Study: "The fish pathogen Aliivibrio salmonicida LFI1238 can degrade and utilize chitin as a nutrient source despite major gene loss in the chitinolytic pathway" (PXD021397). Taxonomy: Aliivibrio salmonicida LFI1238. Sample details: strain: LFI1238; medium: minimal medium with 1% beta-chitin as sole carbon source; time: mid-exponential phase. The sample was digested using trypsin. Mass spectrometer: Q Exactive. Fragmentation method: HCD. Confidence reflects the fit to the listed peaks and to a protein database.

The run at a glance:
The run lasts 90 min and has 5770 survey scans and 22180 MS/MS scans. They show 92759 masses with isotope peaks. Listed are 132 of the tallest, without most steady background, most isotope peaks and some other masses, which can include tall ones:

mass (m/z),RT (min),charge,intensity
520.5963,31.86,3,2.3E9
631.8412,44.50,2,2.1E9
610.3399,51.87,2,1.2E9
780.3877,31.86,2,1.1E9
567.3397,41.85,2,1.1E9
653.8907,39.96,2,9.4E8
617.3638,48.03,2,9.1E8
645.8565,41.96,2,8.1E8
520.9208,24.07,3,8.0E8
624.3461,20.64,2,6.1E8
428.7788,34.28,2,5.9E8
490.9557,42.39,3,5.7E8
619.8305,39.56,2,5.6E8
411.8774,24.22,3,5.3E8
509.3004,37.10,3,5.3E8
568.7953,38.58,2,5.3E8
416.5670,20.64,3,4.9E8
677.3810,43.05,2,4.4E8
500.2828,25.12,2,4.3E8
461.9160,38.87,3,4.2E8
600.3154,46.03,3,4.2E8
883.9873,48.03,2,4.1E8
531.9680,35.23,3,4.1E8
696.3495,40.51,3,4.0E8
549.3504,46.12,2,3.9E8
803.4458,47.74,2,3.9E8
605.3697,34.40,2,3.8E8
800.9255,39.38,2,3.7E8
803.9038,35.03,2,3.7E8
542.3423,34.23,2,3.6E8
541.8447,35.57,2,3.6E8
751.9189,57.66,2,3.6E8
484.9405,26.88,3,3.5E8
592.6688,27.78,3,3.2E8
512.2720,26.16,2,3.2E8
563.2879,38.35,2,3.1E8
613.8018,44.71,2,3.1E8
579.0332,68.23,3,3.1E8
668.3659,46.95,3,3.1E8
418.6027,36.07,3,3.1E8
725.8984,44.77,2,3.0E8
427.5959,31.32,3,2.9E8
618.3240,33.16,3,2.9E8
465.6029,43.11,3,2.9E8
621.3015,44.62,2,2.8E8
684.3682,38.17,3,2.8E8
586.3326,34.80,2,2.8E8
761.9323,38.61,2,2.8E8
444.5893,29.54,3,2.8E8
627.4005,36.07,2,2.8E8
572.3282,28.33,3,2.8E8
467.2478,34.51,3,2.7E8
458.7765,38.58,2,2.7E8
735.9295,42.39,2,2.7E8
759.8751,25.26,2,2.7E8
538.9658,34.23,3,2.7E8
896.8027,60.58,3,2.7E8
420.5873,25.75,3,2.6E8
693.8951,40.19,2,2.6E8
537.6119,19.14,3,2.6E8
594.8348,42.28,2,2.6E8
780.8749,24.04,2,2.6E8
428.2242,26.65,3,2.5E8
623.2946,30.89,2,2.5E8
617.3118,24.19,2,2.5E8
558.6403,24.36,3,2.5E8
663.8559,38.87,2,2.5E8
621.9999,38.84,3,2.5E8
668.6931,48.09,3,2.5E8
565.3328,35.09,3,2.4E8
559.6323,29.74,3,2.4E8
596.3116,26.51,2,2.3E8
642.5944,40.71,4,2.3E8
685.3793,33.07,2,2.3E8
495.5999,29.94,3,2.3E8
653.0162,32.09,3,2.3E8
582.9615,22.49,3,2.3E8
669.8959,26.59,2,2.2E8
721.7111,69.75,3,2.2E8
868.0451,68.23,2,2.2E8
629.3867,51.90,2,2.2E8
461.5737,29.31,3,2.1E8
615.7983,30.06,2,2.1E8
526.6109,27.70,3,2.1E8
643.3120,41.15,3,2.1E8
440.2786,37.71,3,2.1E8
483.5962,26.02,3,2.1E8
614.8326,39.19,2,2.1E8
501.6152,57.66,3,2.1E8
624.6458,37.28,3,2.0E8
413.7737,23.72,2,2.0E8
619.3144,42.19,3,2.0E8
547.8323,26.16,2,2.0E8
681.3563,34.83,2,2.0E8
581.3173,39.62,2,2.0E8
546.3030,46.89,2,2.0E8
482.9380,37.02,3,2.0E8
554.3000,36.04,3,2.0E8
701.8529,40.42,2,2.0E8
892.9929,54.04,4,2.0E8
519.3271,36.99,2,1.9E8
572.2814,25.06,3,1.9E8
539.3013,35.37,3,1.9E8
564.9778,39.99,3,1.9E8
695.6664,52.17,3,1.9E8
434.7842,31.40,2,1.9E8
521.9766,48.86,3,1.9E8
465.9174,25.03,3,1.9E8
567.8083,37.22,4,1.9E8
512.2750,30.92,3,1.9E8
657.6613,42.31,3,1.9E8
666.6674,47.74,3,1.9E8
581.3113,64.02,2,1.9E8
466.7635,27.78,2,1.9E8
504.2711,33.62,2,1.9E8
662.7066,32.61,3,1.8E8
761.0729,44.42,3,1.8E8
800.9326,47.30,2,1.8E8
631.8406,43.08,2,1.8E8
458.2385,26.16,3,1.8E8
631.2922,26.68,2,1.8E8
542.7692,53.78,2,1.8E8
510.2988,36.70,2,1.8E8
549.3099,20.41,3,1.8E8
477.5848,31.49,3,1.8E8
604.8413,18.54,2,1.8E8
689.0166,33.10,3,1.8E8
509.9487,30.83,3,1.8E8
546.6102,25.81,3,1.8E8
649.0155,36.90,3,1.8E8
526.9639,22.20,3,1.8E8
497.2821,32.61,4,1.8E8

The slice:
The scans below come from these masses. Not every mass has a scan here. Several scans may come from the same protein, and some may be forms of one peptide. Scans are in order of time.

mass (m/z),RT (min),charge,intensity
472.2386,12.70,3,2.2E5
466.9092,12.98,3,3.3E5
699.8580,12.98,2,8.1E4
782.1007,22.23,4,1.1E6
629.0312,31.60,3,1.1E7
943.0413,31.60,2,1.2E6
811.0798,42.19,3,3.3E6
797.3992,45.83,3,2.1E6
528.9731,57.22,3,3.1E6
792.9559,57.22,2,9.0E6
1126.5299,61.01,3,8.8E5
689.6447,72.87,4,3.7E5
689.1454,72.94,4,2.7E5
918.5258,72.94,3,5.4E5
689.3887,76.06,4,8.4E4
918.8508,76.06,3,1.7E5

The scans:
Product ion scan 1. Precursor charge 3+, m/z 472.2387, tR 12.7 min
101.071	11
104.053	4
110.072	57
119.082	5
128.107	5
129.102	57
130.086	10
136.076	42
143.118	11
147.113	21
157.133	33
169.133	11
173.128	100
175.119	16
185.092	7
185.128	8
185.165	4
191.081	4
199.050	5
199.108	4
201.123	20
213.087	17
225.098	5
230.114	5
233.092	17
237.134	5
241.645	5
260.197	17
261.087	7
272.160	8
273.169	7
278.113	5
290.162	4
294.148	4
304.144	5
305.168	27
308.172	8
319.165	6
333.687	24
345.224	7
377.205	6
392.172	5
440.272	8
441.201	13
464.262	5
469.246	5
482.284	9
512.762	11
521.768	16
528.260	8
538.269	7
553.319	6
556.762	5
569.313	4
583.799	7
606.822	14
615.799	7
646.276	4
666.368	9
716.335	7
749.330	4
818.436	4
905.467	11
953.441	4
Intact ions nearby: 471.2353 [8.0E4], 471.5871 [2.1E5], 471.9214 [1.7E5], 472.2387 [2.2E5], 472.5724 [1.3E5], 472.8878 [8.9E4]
Assigned peaks: y1 +R at 175.119, y3 +AV at 345.224, y4 +H at 482.284, y4(2+) at 241.645, y10(2+) at 615.799, b2 +AL at 185.128, y9-17(2+) at 556.762, y10-64(2+) at 583.799, a2 at 157.133, imm. Q at 101.071, imm. M at 104.053, imm. H at 110.072
Possible peptides:
1) ALTQM[Oxidation]EDKHAVR, probability 0.45
Source protein: 5'-methylthioadenosine/S-adenosylhomocysteine nucleosidase (mtnN, B6EKZ7), if the peptide is right

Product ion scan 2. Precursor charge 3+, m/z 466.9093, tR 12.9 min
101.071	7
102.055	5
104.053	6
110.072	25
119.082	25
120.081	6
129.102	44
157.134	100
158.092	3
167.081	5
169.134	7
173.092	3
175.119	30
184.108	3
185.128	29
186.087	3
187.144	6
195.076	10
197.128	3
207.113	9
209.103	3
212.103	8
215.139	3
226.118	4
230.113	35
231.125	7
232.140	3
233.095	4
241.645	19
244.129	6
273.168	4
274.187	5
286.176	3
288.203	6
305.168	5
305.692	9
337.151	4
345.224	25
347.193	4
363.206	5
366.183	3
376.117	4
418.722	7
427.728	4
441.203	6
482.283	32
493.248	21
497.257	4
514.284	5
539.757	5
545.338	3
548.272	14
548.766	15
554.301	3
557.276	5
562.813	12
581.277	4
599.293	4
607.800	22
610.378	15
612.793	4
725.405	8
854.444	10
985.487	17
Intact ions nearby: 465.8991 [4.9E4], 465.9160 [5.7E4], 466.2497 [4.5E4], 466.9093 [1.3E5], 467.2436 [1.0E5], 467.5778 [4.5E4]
Assigned peaks: y1 +R at 175.119, y2 +V at 274.187, y3 +A at 345.224, y4 +H at 482.283, y4(2+) at 241.645, y5 +K at 610.378, y5(2+) at 305.692, y6 +D at 725.405, y6(2+) at 363.206, y7 +E at 854.444, y7(2+) at 427.728, y8 +M at 985.487, y8(2+) at 493.248, y9(2+) +Q at 557.276, y10(2+) +T at 607.800, b2 +AL at 185.128, b3 +T at 286.176, y1-17 at 158.092, y7-18(2+) at 418.722, y9-18(2+) at 548.272, y9-17(2+) at 548.766, y10-17(2+) at 599.293, a2 at 157.134, internal LT-28 at 187.144, internal LT-18 at 197.128, internal HA at 209.103, internal TQ-18 at 212.103, internal LT at 215.139, internal TQ at 230.113, internal DK at 244.129, internal MED at 376.117, imm. Q at 101.071, imm. E at 102.055, imm. M at 104.053, imm. H at 110.072
Possible peptides:
1) ALTQMEDKHAVR, probability 0.99
Source protein: 5'-methylthioadenosine/S-adenosylhomocysteine nucleosidase (mtnN, B6EKZ7)

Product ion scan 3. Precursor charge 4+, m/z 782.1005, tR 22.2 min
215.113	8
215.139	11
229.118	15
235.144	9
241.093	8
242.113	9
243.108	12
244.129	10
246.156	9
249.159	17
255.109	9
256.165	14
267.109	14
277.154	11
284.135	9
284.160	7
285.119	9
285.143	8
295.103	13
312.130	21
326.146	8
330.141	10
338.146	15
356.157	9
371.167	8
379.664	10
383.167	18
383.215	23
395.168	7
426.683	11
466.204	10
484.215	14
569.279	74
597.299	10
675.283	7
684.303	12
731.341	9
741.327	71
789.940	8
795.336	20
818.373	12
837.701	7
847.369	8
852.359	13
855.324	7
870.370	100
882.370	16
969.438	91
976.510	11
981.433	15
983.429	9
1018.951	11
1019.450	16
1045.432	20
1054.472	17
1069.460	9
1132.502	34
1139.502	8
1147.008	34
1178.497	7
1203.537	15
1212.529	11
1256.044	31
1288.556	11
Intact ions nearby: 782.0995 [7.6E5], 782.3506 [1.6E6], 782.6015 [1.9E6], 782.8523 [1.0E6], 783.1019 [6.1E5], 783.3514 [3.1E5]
Assigned peaks: y9 at 976.510, b6 at 675.283, b6(2+) at 338.146, b8 +TA at 847.369, b7-18(2+) at 379.664
Possible peptides:
1) HHDADVTAFGYEM[Oxidation]GQM[Oxidation]AQQPAAFKADEK, probability 0.60
Source protein: 5'-methylthioadenosine/S-adenosylhomocysteine nucleosidase (mtnN, B6EKZ7), if the peptide is right

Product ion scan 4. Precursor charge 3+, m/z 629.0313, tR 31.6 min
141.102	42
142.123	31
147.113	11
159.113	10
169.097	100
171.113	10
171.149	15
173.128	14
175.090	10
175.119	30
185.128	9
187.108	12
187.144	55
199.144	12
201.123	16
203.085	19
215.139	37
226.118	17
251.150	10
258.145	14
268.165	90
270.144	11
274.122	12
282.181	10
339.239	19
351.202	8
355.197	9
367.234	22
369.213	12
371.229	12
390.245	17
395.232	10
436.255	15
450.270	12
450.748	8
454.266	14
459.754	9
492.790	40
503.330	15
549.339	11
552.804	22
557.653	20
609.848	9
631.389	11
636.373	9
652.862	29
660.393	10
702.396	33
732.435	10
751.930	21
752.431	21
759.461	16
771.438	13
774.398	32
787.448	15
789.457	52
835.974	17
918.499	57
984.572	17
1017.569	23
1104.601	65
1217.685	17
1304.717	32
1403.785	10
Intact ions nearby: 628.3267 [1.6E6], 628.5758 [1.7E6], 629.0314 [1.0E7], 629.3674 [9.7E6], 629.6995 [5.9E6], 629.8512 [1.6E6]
Assigned peaks: y1 +R at 175.119, y3 +SK at 390.245, y4 +L at 503.330, y5 +Q at 631.389, y6 +T at 732.435, y7 +G at 789.457, y7(2+) at 395.232, y8 +E at 918.499, y8(2+) at 459.754, y9 +V at 1017.569, y10 +S at 1104.601, y10(2+) at 552.804, y11 +I at 1217.685, y12 +S at 1304.717, y12(2+) at 652.862, y13 +V at 1403.785, y13(2+) at 702.396, y14(2+) +V at 751.930, y15(2+) +A at 787.448, y16(2+) +P at 835.974, y16(3+) at 557.653, b2 +IT at 215.139, y8-18(2+) at 450.748, a2 at 187.144, internal PA-28 at 141.102, internal VS-28 at 159.113, internal PA at 169.097, internal AV at 171.113, internal VV-28 at 171.149, internal SI-28 at 173.128, internal VS at 187.108, internal VV at 199.144, internal SI at 201.123, internal PAV at 268.165, internal TPA at 270.144, internal PAVV at 367.234, internal TPAV at 369.213, internal PAVVS at 454.266, y14(2+) isotope at 752.431
Possible peptides:
1) ITPAVVSISVEGTQLSKR, probability 0.99
Source protein: peptidase Do (VSAL_I2667, B6ELY8)
Apparently also in the isolation window: MAAPQVSAEILK, charge 2, m/z 629.35; its peaks: y1 at 147.113, b2 at 203.085, b3 at 274.122, y6 at 660.393, y7 at 759.461, y9 at 984.572

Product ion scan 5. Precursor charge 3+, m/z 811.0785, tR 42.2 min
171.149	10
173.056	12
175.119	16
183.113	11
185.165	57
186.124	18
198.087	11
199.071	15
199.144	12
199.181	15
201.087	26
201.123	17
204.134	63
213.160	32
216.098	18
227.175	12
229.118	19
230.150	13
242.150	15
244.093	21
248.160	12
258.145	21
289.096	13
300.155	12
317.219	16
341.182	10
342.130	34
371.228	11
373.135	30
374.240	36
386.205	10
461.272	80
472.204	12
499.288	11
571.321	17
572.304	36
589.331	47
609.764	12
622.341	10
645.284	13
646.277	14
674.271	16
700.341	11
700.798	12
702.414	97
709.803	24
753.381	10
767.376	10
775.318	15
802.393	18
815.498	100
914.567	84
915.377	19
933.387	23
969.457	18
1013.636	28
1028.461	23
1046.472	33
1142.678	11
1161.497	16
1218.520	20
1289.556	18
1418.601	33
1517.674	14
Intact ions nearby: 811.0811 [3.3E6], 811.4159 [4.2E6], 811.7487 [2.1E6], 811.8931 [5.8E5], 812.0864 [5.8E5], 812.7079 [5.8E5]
Assigned peaks: y2 +GK at 204.134, y3 +I at 317.219, y4 +G at 374.240, y5 +S at 461.272, y6 +Q at 589.331, y7 +L at 702.414, y8 +L at 815.498, y9 +V at 914.567, y10 +V at 1013.636, y11 +E at 1142.678, b3 +AGC[Carbamidomethyl] at 289.096, b6 +TFH at 674.271, b7 +T at 775.318, b9 +GT at 933.387, b10 +L at 1046.472, b11 +N[Deamidated] at 1161.497, b12 +G at 1218.520, b12(2+) at 609.764, b13 +A at 1289.556, b13(2+) at 645.284, b14 +E at 1418.601, b14(2+) at 709.803, b15 +V at 1517.674, y2-18 at 186.124, y6-18 at 571.321, y6-17 at 572.304, b9-18 at 915.377, b10-18 at 1028.461, b14-18(2+) at 700.798, a6 at 646.277, internal VV-28 at 171.149, internal N[Deamidated]G at 173.056, internal VL-28 at 185.165, internal QS-18 at 198.087, internal VV at 199.144, internal LL-28 at 199.181, internal AE at 201.087, internal LN[Deamidated]-28 at 201.123, internal VL at 213.160, internal QS at 216.098, internal LL at 227.175, internal LN[Deamidated] at 229.118, internal LQ at 242.150, internal N[Deamidated]GA at 244.093, internal SGI at 258.145, internal AEV at 300.155, internal N[Deamidated]GAE at 373.135, internal LQSG at 386.205
Possible peptides:
1) AGC[Carbamidomethyl]TFHTGTLN[Deamidated]GAEVVLLQSGIGK, probability 0.99
Source protein: 5'-methylthioadenosine/S-adenosylhomocysteine nucleosidase (mtnN, B6EKZ7)

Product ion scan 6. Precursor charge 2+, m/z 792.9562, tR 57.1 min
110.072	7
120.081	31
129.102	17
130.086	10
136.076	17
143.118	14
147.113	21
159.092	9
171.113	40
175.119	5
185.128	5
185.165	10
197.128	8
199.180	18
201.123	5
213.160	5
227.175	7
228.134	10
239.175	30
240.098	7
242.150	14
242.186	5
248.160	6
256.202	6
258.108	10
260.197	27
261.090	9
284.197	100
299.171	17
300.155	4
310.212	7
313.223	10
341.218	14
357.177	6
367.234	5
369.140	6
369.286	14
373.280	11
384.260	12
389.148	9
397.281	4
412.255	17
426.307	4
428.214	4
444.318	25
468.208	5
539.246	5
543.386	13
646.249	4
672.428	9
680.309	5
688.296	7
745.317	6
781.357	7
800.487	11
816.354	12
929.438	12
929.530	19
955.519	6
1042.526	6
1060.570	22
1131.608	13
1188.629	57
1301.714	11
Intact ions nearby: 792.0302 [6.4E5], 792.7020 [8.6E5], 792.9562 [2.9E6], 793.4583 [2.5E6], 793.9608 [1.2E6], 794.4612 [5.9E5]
Assigned peaks: y1 +K at 147.113, y2 +L at 260.197, y3 +I at 373.280, y4 +A at 444.318, y5 +V at 543.386, y6 +E at 672.428, y7 +Q at 800.487, y8 +E at 929.530, y9 +M at 1060.570, y10 +A at 1131.608, y11 +G at 1188.629, y12 +I at 1301.714, b2 +IG at 171.113, b3 +I at 284.197, b4 +I at 397.281, b10 at 1042.526, y1-18 at 129.102, y1-17 at 130.086, y2-18 at 242.186, y4-18 at 426.307, a2 at 143.118, a3 at 256.202, a4 at 369.286, internal AI at 185.128, internal II-28 at 199.180, internal II at 227.175, internal EQ-18 at 240.098, internal IGA at 242.150, internal EQ at 258.108, internal ME at 261.090, internal EVA at 300.155, internal GIIG at 341.218, internal QEV at 357.177, internal MEQ at 389.148, internal QEVA at 428.214
Possible peptides:
1) IGIIGAMEQEVAILK, probability 0.99
Source protein: 5'-methylthioadenosine/S-adenosylhomocysteine nucleosidase (mtnN, B6EKZ7)

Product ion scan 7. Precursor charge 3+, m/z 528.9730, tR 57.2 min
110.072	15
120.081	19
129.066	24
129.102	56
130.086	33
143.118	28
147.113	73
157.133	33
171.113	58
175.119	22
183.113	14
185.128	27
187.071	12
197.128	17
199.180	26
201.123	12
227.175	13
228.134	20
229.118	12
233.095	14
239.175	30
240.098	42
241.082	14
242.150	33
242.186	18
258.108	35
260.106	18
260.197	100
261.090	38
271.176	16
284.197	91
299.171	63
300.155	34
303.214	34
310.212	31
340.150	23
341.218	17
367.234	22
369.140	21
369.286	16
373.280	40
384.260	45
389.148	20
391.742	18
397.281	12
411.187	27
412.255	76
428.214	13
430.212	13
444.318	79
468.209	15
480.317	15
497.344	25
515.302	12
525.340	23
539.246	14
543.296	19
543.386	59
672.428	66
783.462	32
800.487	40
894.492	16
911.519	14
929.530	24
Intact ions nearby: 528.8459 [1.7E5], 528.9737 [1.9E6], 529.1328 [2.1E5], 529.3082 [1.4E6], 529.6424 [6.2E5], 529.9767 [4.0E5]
Same neutral mass as scan 6, at another charge and at about the same time. Shared peaks include that scan's y1, y2, y3, y4, y5, y6, y7 and y8.
Assigned peaks: y1 +K at 147.113, y2 +L at 260.197, y3 +I at 373.280, y4 +A at 444.318, y5 +V at 543.386, y6 +E at 672.428, y7 +Q at 800.487, y8 +E at 929.530, b2 +IG at 171.113, b3 +I at 284.197, b4 +I at 397.281, b6 +GA at 525.340, y1-18 at 129.102, y1-17 at 130.086, y2-18 at 242.186, y7-17 at 783.462, y7-18(2+) at 391.742, y8-18 at 911.519, a2 at 143.118, a4 at 369.286, a6 at 497.344, internal GA at 129.066, internal AI-28 at 157.133, internal AI at 185.128, internal II-28 at 199.180, internal EV-28 at 201.123, internal II at 227.175, internal EV at 229.118, internal ME-28 at 233.095, internal EQ-18 at 240.098, internal IGA at 242.150, internal EQ at 258.108, internal GAM at 260.106, internal ME at 261.090, internal EVA at 300.155, internal GIIG at 341.218, internal MEQ at 389.148, internal QEVA at 428.214
Possible peptides:
1) IGIIGAMEQEVAILK, probability 0.99
Source protein: 5'-methylthioadenosine/S-adenosylhomocysteine nucleosidase (mtnN, B6EKZ7)

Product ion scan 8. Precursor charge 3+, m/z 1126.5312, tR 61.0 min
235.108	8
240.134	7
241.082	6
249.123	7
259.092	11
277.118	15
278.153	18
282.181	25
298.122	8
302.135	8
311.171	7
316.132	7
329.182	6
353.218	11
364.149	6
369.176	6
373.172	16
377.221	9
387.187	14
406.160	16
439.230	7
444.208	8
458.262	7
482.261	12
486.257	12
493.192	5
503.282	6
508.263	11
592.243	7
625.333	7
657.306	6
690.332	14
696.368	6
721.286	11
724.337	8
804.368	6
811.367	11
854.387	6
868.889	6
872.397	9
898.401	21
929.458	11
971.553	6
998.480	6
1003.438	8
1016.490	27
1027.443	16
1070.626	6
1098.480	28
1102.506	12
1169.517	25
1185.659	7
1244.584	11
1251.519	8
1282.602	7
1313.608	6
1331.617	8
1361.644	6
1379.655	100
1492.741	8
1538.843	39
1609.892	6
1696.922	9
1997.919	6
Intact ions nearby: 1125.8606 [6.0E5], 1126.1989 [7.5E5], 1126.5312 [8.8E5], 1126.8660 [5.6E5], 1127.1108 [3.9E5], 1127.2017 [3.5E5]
Assigned peaks: y2 +MK at 278.153, y3 +V at 377.221, y4 +M at 508.263, y6 +SE at 724.337, y7 +S at 811.367, y8 +S at 898.401, y9 +E at 1027.443, y10 +A at 1098.480, y11 +A at 1169.517, y12 +L at 1282.602, y13 +P at 1379.655, y13(2+) at 690.332, y14 +L at 1492.741, b4 at 387.187, b5 +V at 486.257, b9 at 929.458, b10 +S at 1016.490, b12 +PM at 1244.584, b13 +S at 1331.617, b15(2+) +FE at 804.368, b16(2+) +E at 868.889, y13-18 at 1361.644, b4-18 at 369.176, b10-18 at 998.480, b13-18 at 1313.608, b13-18(2+) at 657.306, a5 at 458.262, internal SF at 235.108, internal EE-18 at 241.082, internal FE-28 at 249.123, internal EE at 259.092, internal FE at 277.118, internal PLA at 282.181, internal SPM-18 at 298.122, internal SDV at 302.135, internal SPM at 316.132, internal PLAA at 353.218, internal SFE at 364.149, internal DKE at 373.172, internal FEE at 406.160, internal ADKE at 444.208, internal PLAAE at 482.261, internal SFEE at 493.192, internal PMSFE at 592.243, internal PMSFEE at 721.286
Possible peptides:
1) AISDVADKESPMSFEEFLPLAAESSSEMVMK at M+2, probability 0.99
Source protein: 5'-methylthioadenosine/S-adenosylhomocysteine nucleosidase (mtnN, B6EKZ7)

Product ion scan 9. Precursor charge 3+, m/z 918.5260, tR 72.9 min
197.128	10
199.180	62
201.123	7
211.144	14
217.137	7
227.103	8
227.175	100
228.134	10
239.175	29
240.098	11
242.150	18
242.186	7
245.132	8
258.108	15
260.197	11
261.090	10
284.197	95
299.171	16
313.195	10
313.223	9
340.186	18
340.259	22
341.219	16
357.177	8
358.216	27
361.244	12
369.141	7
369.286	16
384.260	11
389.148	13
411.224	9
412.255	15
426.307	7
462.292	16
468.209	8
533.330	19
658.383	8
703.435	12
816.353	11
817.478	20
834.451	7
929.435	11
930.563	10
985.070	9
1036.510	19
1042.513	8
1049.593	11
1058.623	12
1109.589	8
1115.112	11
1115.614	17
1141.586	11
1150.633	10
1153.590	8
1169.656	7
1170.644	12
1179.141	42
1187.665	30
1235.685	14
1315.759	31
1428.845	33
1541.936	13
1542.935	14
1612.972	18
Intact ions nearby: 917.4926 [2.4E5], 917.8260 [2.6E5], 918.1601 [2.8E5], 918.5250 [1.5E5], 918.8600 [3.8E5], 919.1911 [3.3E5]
Relative to scan 6, this peptide measures about 1168.66 Da heavier. Shared peaks include scan 6's b3 and y2. Shifted by that mass: scan 6's y1 to 1315.759 (y12 here), y3 to 1541.936 (y14 here), y4 to 1612.972 (y15 here).
Assigned peaks: y2 +IK at 260.197, y3 +T at 361.244, y4 +T at 462.292, y5 +A at 533.330, y7 +GL at 703.435, y8 +N at 817.478, y9 +I at 930.563, y10 +Q at 1058.623, y11 +E at 1187.665, y12 +K at 1315.759, y12(2+) at 658.383, y13 +L at 1428.845, y14 +I at 1541.936, y15 +A at 1612.972, y18(2+) +QEV at 985.070, y19(2+) +E at 1049.593, y20(2+) +M at 1115.112, y21(2+) +A at 1150.633, y22(2+) +G at 1179.141, y23(2+) +I at 1235.685, b3 +IGI at 284.197, b11 at 1141.586, y2-18 at 242.186, y11-18 at 1169.656, y11-17 at 1170.644, internal II-28 at 199.180, internal II at 227.175, internal IN at 228.134, internal EQ-18 at 240.098, internal QI at 242.150, internal EQ at 258.108, internal ME at 261.090, internal GIIG at 341.219, internal QEV at 357.177, internal MEQ at 389.148, internal AILK at 426.307, y20(2+) isotope at 1115.614, y14 isotope at 1542.935
Possible peptides:
1) IGIIGAMEQEVAILKEQINGLATTIK, probability 0.99
Source protein: 5'-methylthioadenosine/S-adenosylhomocysteine nucleosidase (mtnN, B6EKZ7)

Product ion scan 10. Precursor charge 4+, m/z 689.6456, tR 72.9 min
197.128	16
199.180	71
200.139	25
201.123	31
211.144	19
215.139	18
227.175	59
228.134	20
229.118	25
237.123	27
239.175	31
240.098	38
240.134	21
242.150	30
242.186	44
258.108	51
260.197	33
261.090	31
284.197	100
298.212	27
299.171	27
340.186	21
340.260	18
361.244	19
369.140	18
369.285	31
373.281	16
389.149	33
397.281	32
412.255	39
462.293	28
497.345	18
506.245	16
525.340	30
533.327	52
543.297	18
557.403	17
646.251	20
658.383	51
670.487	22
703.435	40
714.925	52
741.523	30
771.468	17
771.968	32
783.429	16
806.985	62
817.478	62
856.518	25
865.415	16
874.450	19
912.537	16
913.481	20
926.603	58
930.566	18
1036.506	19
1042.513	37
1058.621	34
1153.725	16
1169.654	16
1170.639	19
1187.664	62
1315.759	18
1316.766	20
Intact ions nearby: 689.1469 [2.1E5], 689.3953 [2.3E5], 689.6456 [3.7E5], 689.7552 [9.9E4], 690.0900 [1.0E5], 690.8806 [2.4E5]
Assigned peaks: y2 +IK at 260.197, y3 +T at 361.244, y4 +T at 462.293, y5 +A at 533.327, y7 +GL at 703.435, y8 +N at 817.478, y9 +I at 930.566, y10 +Q at 1058.621, y11 +E at 1187.664, y12 +K at 1315.759, y12(2+) at 658.383, y13(2+) +L at 714.925, y14(2+) +I at 771.468, y15(2+) +A at 806.985, y16(2+) +V at 856.518, b3 +IGI at 284.197, b4 +I at 397.281, b6 +GA at 525.340, b9 +MEQ at 913.481, y2-18 at 242.186, y11-18 at 1169.654, y11-17 at 1170.639, a4 at 369.285, a6 at 497.345, internal TI-18 at 197.128, internal II-28 at 199.180, internal IN-28 at 200.139, internal EV-28 at 201.123, internal TI at 215.139, internal II at 227.175, internal IN at 228.134, internal EV at 229.118, internal EQ-18 at 240.098, internal QI at 242.150, internal EQ at 258.108, internal ME at 261.090, internal AIL at 298.212, internal MEQ at 389.149, y14(2+) isotope at 771.968, y12 isotope at 1316.766
Possible peptides:
1) IGIIGAMEQEVAILKEQINGLATTIK at M+2, probability 0.99
Source protein: 5'-methylthioadenosine/S-adenosylhomocysteine nucleosidase (mtnN, B6EKZ7)

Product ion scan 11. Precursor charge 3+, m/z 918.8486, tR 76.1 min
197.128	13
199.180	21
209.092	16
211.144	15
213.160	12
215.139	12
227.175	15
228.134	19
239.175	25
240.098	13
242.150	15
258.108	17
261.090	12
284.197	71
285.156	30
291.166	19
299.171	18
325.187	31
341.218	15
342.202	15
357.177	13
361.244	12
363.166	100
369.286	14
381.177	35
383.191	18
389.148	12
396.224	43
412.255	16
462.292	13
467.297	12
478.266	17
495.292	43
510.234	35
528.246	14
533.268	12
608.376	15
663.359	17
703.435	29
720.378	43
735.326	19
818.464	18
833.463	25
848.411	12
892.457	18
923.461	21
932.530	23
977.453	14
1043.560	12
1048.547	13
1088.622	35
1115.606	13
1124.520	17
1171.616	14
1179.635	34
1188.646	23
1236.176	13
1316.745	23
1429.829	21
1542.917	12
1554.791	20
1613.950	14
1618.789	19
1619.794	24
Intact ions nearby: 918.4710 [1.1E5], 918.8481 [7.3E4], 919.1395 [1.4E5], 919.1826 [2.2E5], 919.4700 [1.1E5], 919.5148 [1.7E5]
Compared with scan 9, the neutral mass is about 0.97 Da heavier. Shared peaks include scan 9's b3, y3, y4 and y7. Moved by the same mass: that scan's y8 to 818.464, y11 to 1188.646, y12 to 1316.745, y13 to 1429.829, y14 to 1542.917.
Assigned peaks: y3 +TIK at 361.244, y4 +T at 462.292, y7 +GLA at 703.435, y8 +N[Deamidated] at 818.464, y11 +EQI at 1188.646, y12 +K at 1316.745, y13 +L at 1429.829, y14 +I at 1542.917, y15 +A at 1613.950, y20(2+) at 1115.606, y22(2+) +GA at 1179.635, y23(2+) +I at 1236.176, b3 +IGI at 284.197, y11-17 at 1171.616, internal IGA at 242.150, internal GIIG at 341.218, internal QEV at 357.177, internal MEQ at 389.148
Possible peptides:
1) IGIIGAMEQEVAILKEQIN[Deamidated]GLATTIK, probability 0.90
Source protein: 5'-methylthioadenosine/S-adenosylhomocysteine nucleosidase (mtnN, B6EKZ7)

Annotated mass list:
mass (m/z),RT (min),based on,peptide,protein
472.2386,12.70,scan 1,ALTQM[Oxidation]EDKHAVR (only a guess),"mtnN, if the peptide is right"
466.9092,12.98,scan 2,ALTQMEDKHAVR,mtnN
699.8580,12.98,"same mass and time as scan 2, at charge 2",ALTQMEDKHAVR,mtnN
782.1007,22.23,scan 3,HHDADVTAFGYEM[Oxidation]GQM[Oxidation]AQQPAAFKADEK (uncertain),"mtnN, if the peptide is right"
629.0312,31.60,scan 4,ITPAVVSISVEGTQLSKR,peptidase Do (B6ELY8)
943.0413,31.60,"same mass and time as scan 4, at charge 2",ITPAVVSISVEGTQLSKR,peptidase Do (B6ELY8)
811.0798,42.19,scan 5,AGC[Carbamidomethyl]TFHTGTLN[Deamidated]GAEVVLLQSGIGK,mtnN
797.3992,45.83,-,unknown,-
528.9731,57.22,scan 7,IGIIGAMEQEVAILK,mtnN
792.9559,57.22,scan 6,IGIIGAMEQEVAILK,mtnN
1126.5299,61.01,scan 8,AISDVADKESPMSFEEFLPLAAESSSEMVMK at M+2,mtnN
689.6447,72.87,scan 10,IGIIGAMEQEVAILKEQINGLATTIK at M+2,mtnN
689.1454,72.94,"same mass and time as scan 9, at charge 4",IGIIGAMEQEVAILKEQINGLATTIK,mtnN
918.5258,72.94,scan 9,IGIIGAMEQEVAILKEQINGLATTIK,mtnN
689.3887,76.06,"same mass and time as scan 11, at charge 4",IGIIGAMEQEVAILKEQIN[Deamidated]GLATTIK,mtnN
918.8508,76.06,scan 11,IGIIGAMEQEVAILKEQIN[Deamidated]GLATTIK,mtnN

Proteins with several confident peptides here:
- Scans 2, 5, 6, 7, 8, 9, 10 and 11: 5 peptides of 5'-methylthioadenosine/S-adenosylhomocysteine nucleosidase (mtnN, B6EKZ7). These scans cover residues 3-52, 132-143 and 195-225 of its 231 residues. Scans 1 and 3 may belong here too.